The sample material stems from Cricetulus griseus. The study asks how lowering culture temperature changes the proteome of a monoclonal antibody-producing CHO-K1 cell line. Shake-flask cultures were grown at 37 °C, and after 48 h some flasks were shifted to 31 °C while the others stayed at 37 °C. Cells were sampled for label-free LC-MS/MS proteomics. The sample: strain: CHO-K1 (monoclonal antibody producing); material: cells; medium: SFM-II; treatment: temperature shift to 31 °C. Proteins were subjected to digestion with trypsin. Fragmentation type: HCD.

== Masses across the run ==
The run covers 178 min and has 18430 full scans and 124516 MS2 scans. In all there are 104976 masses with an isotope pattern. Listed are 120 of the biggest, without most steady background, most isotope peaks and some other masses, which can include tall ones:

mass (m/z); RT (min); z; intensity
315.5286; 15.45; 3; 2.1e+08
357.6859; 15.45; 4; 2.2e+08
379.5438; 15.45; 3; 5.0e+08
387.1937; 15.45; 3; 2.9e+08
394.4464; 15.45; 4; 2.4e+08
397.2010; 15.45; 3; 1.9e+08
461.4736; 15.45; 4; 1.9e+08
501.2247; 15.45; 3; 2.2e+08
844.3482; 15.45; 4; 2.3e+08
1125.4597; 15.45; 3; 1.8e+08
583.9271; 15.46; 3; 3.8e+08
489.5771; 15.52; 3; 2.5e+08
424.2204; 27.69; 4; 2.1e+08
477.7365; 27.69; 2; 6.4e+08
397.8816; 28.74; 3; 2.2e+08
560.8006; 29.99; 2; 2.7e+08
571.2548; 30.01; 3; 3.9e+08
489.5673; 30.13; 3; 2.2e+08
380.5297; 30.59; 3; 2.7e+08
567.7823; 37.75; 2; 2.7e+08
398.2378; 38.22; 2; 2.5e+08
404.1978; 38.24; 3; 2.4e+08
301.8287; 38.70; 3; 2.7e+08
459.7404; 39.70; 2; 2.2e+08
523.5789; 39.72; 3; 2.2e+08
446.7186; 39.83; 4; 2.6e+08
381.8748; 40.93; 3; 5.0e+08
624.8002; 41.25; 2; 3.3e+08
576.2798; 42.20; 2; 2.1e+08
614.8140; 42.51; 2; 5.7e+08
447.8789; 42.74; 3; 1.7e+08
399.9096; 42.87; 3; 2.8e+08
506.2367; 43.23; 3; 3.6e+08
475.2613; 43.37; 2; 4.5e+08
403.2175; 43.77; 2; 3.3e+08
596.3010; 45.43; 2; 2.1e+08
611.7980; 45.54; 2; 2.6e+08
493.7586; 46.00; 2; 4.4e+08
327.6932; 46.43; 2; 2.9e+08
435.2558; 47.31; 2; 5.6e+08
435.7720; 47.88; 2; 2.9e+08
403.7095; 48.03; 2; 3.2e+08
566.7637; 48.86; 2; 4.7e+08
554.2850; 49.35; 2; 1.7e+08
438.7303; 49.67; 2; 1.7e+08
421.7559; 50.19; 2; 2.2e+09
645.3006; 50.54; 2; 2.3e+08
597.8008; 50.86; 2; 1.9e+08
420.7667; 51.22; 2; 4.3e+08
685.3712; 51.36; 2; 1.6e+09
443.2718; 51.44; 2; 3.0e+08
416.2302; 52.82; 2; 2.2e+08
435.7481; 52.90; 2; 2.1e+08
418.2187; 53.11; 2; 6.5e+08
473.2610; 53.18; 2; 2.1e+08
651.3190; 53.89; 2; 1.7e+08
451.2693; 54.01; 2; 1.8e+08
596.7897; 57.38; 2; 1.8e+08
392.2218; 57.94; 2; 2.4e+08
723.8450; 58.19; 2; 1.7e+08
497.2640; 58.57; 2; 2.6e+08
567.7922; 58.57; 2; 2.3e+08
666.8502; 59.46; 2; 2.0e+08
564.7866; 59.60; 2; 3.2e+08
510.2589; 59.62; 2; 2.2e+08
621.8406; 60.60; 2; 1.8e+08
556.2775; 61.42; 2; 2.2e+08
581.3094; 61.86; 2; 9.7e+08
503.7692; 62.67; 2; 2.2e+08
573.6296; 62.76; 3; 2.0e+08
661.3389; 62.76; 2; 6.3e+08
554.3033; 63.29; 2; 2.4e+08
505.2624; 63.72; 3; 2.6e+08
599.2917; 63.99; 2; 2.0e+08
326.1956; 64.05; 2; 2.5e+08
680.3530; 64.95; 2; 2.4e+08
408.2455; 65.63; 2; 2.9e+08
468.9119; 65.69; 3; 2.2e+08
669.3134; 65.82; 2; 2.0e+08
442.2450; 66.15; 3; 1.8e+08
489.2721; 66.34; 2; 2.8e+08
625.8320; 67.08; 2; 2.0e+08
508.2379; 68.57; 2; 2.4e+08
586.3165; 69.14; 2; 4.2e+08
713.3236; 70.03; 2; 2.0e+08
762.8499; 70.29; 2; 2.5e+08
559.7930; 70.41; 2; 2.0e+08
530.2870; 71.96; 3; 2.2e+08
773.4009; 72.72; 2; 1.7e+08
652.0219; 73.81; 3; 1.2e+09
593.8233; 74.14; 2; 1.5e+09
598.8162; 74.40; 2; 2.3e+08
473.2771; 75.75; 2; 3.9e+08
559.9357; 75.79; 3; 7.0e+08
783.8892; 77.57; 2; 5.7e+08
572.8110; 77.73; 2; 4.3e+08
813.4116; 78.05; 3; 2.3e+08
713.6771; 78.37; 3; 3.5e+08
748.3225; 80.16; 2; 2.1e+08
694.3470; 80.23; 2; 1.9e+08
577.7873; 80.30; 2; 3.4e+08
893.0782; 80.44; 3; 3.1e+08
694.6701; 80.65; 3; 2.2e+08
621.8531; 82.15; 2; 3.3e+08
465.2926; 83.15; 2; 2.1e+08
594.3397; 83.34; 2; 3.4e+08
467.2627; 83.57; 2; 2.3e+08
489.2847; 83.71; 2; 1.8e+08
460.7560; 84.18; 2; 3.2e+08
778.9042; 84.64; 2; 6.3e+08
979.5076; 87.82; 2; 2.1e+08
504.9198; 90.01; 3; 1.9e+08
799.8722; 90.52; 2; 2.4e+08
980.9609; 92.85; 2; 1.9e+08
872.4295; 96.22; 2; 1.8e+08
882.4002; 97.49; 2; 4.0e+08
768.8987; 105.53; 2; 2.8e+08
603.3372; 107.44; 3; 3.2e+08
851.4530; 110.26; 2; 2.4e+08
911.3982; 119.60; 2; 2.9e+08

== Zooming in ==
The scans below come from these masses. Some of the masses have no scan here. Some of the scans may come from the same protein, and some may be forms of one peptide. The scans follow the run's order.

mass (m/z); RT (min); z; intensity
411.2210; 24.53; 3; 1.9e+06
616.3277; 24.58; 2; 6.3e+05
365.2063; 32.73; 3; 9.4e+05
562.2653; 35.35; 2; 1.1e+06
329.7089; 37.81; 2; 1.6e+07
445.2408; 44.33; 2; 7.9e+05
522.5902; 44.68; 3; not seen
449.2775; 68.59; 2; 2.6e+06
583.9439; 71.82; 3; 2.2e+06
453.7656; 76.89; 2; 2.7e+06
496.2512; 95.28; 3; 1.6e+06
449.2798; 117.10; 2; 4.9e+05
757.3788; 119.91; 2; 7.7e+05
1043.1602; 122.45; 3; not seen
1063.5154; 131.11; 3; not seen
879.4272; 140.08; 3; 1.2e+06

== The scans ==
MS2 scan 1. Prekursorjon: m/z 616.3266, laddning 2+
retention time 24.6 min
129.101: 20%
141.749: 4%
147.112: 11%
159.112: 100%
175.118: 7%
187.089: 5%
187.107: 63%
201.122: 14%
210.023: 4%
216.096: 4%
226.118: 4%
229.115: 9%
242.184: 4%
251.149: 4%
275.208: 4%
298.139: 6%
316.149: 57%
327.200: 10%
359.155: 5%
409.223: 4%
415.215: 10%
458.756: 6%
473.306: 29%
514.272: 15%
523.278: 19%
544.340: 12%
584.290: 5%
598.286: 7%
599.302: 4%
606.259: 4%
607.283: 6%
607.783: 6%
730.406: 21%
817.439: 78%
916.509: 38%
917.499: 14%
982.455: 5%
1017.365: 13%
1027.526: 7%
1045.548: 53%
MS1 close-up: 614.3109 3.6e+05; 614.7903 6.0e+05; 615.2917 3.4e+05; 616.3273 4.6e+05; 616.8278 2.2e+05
What it could be:
1. SVEVSDAAPTKK, probability 99%
What each peak is:
y1-H2O 129.101
y1 147.112
a2 159.112
b2 187.107
internal VE-CO 201.122
internal VE 229.115
y2 275.208
b3-H2O 298.139
b3 316.149
internal PTK 327.200
y8++ 409.223
b4 415.215
y9++ 458.756
y4 473.306
y10-H2O++ 514.272
y10++ 523.278
y5 544.340
y7 730.406
y8 817.439
y9 916.509
y10 1045.548

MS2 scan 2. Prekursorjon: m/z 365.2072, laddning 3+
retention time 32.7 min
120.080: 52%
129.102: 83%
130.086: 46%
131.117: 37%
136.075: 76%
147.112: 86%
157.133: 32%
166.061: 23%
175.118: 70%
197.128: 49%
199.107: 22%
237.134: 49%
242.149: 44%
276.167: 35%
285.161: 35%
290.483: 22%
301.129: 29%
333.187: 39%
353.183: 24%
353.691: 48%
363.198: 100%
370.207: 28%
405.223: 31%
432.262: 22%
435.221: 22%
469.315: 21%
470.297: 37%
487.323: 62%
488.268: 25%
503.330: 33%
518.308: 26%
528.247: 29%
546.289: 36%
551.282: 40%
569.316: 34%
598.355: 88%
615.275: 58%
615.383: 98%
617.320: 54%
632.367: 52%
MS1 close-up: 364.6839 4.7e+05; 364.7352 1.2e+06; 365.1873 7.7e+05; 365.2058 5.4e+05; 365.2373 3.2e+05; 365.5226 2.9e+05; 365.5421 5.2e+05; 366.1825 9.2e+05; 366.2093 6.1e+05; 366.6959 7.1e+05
What it could be:
1. VHPALNVSTR, probability 99%
What each peak is:
y1 175.118
b2 237.134
y2 276.167
y3 363.198
b4 405.223
b5 518.308

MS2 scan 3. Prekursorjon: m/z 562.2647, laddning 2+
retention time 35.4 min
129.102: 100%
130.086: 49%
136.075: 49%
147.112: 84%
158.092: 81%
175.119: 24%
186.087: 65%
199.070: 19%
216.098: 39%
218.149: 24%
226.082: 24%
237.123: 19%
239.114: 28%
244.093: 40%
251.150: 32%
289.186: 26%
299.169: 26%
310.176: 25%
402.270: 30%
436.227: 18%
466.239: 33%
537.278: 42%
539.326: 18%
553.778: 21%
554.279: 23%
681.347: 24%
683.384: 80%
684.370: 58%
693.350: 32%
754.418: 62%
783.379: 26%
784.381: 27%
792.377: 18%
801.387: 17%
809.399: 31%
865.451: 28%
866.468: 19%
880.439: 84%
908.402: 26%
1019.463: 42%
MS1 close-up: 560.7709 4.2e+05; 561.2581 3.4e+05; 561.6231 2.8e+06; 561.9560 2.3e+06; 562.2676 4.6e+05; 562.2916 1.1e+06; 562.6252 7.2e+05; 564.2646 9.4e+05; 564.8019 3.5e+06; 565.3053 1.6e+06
What it could be:
1. NEAQEEIYK, probability 99%
What each peak is:
y1-H2O 129.102
y1-NH3 130.086
Y immonium 136.075
y1 147.112
a2 216.098
b2-H2O 226.082
b2 244.093
y2 310.176
y5 681.347
y6-NH3 792.377
y6 809.399
y7 880.439
Likely co-fragmented peptide: NAIHTYTQAGSHLAAK [z=3] - b2 186.087, y2 218.149, y3 289.186, b3 299.169, y4 402.270, b4 436.227, b5 537.278, y5 539.326, y7 683.384, y8 754.418, b7 801.387

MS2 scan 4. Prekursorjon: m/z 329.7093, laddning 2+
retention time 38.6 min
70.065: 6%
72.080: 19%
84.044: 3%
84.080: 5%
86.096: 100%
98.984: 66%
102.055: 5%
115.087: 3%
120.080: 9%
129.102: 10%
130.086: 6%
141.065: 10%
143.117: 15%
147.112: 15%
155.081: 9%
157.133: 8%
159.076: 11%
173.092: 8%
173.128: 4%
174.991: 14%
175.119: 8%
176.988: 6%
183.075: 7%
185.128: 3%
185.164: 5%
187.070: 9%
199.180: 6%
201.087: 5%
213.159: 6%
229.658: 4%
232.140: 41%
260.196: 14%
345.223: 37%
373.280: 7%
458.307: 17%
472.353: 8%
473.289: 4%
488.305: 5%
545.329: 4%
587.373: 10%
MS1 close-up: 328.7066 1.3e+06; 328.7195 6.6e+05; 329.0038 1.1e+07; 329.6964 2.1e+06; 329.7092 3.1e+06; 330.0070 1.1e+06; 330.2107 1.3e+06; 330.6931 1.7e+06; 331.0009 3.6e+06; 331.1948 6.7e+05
What it could be:
1. LGVIVSA, probability 45%
What each peak is:
V immonium 72.080
L/I immonium 86.096
a2 143.117
y2-H2O 159.076
y5 488.305
y6 545.329

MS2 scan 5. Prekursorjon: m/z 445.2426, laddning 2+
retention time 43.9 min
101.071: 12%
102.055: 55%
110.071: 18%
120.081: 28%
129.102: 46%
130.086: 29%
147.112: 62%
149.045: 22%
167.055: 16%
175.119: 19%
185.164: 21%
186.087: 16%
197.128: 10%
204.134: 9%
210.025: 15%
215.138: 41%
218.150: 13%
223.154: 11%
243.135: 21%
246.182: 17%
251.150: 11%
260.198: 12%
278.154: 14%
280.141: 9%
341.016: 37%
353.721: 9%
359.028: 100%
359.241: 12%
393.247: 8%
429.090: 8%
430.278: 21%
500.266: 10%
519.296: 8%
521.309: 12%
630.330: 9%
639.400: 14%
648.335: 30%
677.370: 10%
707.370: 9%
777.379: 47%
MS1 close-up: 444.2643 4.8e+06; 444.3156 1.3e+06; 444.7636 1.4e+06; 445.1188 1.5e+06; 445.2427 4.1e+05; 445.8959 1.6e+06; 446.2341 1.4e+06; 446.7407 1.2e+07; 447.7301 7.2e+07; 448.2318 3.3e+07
What it could be: none found

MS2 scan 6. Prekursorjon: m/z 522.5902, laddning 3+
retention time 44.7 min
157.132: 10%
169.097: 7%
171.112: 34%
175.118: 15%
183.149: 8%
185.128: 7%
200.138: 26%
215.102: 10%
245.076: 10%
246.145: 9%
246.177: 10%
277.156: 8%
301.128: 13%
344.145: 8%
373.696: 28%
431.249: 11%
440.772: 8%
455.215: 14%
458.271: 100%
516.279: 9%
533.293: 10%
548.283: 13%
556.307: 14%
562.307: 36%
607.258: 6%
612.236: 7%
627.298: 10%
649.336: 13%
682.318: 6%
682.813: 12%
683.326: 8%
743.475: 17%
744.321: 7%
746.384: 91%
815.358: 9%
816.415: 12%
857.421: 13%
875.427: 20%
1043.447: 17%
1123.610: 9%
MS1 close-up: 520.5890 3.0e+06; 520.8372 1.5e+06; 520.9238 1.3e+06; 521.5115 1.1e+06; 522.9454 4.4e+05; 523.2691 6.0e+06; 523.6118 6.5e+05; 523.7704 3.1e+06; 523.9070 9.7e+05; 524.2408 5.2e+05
What it could be:
1. LAQPLPMAHC[Carbamidomethyl]ANSR, probability 90%
What each peak is:
a2 157.132
y1 175.118
b2 185.128
y5 607.258
y11++ 627.298
y12-H2O++ 682.318
y12-NH3++ 682.813
y6 744.321
y7 815.358
y9 1043.447
Likely co-fragmented peptide: GIEPTGNMVK [z=2] - b2 171.112, y5 548.283, y6 649.336, y7 746.384, y8 875.427

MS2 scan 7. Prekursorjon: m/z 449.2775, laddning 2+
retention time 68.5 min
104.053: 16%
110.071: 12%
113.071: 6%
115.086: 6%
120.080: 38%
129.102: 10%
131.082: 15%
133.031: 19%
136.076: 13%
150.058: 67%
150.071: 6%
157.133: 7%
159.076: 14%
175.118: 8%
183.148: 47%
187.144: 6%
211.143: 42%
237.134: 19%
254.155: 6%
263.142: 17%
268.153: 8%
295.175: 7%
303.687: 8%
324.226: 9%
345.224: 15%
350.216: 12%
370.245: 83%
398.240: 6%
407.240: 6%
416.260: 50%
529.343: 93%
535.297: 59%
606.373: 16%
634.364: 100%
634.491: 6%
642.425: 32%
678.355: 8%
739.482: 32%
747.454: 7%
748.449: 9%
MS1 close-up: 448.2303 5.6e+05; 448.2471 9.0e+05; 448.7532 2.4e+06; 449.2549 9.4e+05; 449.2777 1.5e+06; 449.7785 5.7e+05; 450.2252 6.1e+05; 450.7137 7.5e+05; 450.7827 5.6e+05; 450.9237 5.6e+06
What it could be:
1. ASPLLAIGR, probability 99%
What each peak is:
a2 131.082
b2 159.076
y1 175.118
internal PLL 324.226
y3 345.224
y7++ 370.245
y4 416.260
y5 529.343
y6 642.425
y7 739.482

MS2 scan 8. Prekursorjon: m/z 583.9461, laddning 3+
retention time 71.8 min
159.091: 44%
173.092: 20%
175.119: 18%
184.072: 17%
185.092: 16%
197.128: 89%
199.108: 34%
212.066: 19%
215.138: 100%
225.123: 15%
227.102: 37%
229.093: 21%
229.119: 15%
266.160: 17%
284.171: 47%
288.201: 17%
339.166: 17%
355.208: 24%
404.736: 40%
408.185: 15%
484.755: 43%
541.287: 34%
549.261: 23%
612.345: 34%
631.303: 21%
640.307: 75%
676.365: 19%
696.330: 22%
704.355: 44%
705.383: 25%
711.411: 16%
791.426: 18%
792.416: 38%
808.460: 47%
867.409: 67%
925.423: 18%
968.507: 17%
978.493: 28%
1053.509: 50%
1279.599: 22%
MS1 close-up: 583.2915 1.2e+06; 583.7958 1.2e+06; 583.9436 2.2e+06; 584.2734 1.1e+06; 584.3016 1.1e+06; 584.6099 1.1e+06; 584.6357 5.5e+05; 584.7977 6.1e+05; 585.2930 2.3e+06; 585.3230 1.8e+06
What it could be:
1. EINNPESVYYWAHK, probability 99%
What each peak is:
W immonium 159.091
internal PE-CO 199.108
a2 215.138
b2-H2O 225.123
internal PE 227.102
internal NN 229.093
y2-H2O 266.160
y2 284.171
b3-H2O 339.166
y3 355.208
y4 541.287
y10-H2O++ 631.303
y10++ 640.307
y5 704.355
y6 867.409
y8 1053.509
y10 1279.599

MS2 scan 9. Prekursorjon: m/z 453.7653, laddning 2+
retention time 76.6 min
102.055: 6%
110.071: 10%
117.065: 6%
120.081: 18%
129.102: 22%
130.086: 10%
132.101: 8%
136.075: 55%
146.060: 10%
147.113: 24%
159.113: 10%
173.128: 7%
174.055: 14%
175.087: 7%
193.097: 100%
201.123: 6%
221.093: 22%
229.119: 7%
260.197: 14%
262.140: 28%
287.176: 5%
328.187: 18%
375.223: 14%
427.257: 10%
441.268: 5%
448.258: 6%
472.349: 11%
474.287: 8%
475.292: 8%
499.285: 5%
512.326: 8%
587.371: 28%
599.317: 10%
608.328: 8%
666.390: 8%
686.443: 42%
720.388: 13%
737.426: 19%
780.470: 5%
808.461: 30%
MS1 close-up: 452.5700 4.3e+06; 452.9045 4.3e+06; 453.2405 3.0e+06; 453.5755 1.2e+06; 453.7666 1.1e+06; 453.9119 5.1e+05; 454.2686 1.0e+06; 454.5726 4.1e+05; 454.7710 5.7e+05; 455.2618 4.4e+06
What it could be:
1. GYVDLVIK, probability 99%
What each peak is:
y1-H2O 129.102
y1-NH3 130.086
Y immonium 136.075
y1 147.113
a2 193.097
internal DL-CO 201.123
b2 221.093
internal DL 229.119
y2 260.197
internal VDL 328.187
internal VDLV 427.257
internal DLVI 441.268
y4 472.349
y5 587.371
y6 686.443

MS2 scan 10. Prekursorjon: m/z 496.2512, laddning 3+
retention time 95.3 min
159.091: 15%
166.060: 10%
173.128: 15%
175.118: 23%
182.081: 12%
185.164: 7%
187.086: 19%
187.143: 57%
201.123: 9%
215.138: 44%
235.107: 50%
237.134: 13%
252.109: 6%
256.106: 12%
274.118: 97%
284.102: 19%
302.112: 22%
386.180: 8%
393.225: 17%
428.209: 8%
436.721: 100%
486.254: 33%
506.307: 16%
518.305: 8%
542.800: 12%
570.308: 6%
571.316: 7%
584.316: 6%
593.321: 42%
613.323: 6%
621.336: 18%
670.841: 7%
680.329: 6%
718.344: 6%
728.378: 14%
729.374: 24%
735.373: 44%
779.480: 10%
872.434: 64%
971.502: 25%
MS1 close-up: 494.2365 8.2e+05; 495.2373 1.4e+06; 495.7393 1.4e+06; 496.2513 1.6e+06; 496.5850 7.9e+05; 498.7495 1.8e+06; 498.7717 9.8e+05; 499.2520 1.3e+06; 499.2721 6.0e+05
What it could be:
1. DWTLVHNDIFAR, probability 99%
What each peak is:
W immonium 159.091
y1 175.118
internal TL-CO 187.143
internal TL 215.138
internal VH 237.134
internal HN 252.109
a2 274.118
b2-H2O 284.102
b2 302.112
y3 393.225
y7-NH3++ 428.209
y7++ 436.721
y8++ 486.254
y4 506.307
y9++ 542.800
y10-H2O++ 584.316
y10++ 593.321
y5 621.336
y6-NH3 718.344
y6 735.373
y7 872.434
y8 971.502

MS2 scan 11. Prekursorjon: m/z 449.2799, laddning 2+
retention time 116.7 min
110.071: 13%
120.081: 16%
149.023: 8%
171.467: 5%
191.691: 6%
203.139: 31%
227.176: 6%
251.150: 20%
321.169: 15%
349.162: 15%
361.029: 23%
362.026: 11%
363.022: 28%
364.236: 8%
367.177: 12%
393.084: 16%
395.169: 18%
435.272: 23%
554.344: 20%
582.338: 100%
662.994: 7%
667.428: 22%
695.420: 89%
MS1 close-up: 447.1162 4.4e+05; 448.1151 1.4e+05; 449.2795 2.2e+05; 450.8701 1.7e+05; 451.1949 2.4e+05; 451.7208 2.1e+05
What it could be:
1. HLLAFLLA, probability 98%
What each peak is:
H immonium 110.071
F immonium 120.081
y2 203.139
internal LL 227.176
b2 251.150
b3 364.236
b4 435.272
a5 554.344
b5 582.338
a6 667.428
b6 695.420

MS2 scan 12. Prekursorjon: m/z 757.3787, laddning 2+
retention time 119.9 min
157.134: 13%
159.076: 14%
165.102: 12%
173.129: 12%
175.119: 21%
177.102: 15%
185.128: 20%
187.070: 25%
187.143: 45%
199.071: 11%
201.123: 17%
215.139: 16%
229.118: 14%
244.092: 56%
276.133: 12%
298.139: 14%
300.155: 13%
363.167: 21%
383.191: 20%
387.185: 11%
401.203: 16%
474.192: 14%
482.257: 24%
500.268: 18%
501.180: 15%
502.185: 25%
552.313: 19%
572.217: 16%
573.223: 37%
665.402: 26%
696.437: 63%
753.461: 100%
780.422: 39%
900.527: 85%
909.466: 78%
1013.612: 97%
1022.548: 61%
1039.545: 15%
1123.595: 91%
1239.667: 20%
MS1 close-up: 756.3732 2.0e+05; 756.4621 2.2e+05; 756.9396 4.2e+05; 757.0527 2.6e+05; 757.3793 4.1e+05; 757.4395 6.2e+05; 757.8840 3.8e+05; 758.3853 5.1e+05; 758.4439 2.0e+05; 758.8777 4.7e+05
What it could be:
1. DAGFTLEDIYTLR, probability 99%
What each peak is:
a2 159.076
y1 175.119
b2 187.070
b3 244.092
internal AGF 276.133
b5-H2O 474.192
y4 552.313
y5 665.402
y6 780.422
y7 909.466
y8 1022.548
y9 1123.595
Likely co-fragmented peptide: ALDTVLFGPPLLTR [z=2] - b2 185.128, b3 300.155, b4 401.203, b5 500.268, y6 696.437, y7 753.461, y8 900.527, y9 1013.612

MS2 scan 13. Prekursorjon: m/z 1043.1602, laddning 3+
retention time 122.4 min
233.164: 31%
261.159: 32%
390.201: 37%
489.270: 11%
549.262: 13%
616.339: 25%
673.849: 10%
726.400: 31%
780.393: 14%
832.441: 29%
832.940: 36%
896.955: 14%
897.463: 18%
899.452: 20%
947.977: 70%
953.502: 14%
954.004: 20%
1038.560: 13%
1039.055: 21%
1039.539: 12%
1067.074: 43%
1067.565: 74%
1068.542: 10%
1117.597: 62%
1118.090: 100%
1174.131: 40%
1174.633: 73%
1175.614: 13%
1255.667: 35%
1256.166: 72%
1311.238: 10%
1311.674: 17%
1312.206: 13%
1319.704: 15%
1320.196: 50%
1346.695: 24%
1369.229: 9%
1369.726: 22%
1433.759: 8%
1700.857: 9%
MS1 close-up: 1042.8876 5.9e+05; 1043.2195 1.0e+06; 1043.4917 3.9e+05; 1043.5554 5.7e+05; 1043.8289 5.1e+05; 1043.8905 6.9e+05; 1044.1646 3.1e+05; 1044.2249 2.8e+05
What it could be:
1. AAASAEAGSTASSGNPPPQEPGLGELLEEFSR, probability 60%
What each peak is:
y12++ 673.849
y6 780.393
y16++ 899.452
y17++ 947.977
y12 1346.695
y15 1700.857

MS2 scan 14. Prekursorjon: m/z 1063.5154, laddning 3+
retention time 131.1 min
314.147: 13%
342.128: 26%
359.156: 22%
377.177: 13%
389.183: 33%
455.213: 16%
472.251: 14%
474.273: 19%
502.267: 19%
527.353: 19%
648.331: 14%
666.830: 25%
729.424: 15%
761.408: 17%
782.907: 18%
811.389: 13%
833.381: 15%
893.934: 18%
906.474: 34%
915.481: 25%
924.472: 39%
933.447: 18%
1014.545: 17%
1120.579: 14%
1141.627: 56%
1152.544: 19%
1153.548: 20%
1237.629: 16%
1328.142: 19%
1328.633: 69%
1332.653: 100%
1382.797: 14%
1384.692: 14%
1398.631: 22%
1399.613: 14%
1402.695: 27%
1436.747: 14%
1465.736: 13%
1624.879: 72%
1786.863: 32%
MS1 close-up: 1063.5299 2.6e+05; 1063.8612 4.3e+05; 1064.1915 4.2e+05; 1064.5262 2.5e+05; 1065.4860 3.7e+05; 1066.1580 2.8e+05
What it could be:
1. AVLHTDSSLPFSFPDELPNSC[Carbamidomethyl]LLSALSDR, probability 90%
What each peak is:
internal PDE 342.128
y3 377.177
internal PDEL 455.213
y4-H2O 472.251
b10-H2O++ 502.267
y6 648.331
y12++ 666.830
y7 761.408
b8 811.389
y16++ 893.934
b9-H2O 906.474
b9 924.472
b12-H2O 1237.629
y12 1332.653
b13-H2O 1384.692
b13 1402.695
y16 1786.863

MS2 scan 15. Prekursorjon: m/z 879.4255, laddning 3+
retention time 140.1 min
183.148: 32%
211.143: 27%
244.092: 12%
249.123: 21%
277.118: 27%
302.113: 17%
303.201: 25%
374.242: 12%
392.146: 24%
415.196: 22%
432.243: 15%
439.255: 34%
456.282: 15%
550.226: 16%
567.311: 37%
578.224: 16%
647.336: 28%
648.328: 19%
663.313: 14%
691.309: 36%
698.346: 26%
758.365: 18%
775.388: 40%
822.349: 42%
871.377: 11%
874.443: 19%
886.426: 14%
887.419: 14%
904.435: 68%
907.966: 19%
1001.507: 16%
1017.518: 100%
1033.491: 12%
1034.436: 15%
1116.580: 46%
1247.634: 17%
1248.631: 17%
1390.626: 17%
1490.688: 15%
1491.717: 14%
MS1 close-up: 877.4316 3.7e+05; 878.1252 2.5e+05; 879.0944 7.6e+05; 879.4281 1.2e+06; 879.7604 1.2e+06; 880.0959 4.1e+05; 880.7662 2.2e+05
What it could be:
1. FEDWLMPILDQ[Deamidated]MVLEQNTEGVK, probability 65%
2. FEDWLMPILDQMVLEQNTEGVK with an M+1 precursor, probability 30%
What each peak is (best match):
internal PI-CO 183.148
internal PI 211.143
a2 249.123
b2 277.118
internal DW 302.113
y3 303.201
b3 392.146
internal DWL 415.196
y4 432.243
internal PILD 439.255
a4 550.226
b4 578.224
y6 647.336
a5 663.313
b5 691.309
y7-NH3 758.365
y7 775.388
b6 822.349
y8-H2O 886.426
y8-NH3 887.419
y8 904.435
y16++ 907.966
y9 1017.518
y10 1116.580
y11 1247.634
y11 isotope 1248.631
y13 1491.717

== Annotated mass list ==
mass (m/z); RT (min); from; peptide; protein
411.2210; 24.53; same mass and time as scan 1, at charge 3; SVEVSDAAPTKK; Gnl2
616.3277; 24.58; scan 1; SVEVSDAAPTKK; Gnl2
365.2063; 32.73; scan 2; VHPALNVSTR; Pggt1b
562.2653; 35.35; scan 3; NEAQEEIYK; Gnl2
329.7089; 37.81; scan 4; LGVIVSA (only a guess); Tns2, if the peptide is right
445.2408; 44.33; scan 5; no label; -
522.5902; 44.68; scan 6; LAQPLPMAHC[Carbamidomethyl]ANSR; Maea
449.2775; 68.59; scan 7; ASPLLAIGR; Slx9
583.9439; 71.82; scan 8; EINNPESVYYWAHK; Dhps
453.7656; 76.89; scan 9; GYVDLVIK; NADH-cytochrome b5 reductase (G3H3L4)
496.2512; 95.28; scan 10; DWTLVHNDIFAR; Slx9
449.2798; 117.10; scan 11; HLLAFLLA; Eif2s2
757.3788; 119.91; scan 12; DAGFTLEDIYTLR; Mtmr14
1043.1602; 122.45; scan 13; AAASAEAGSTASSGNPPPQEPGLGELLEEFSR (uncertain); Mtmr14, if the peptide is right
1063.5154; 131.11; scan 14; AVLHTDSSLPFSFPDELPNSC[Carbamidomethyl]LLSALSDR; Mtmr14
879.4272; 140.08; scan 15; FEDWLMPILDQ[Deamidated]MVLEQNTEGVK (uncertain); Dhps

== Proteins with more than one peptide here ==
- Scans 1 and 3: 2 peptides of Nucleolar GTP-binding protein 2 (Gnl2, G3HE17). These scans cover residues 191-199 and 645-656 of its 730 residues.
- Scans 7 and 10: 2 peptides of Protein FAM207A isoform X2 (Slx9, A0A8C2MAX8). These scans cover residues 47-58 and 196-204 of its 218 residues.
- Scans 8 and 15: 2 peptides of Deoxyhypusine synthase (Dhps, G3HCV7). These scans cover residues 179-200 and 213-226 of its 369 residues.
- Scans 12 and 14: 2 peptides of Myotubularin-related protein 14 (Mtmr14, G3GX87). These scans cover residues 418-430 and 567-595 of its 648 residues. Scan 13 may belong here too.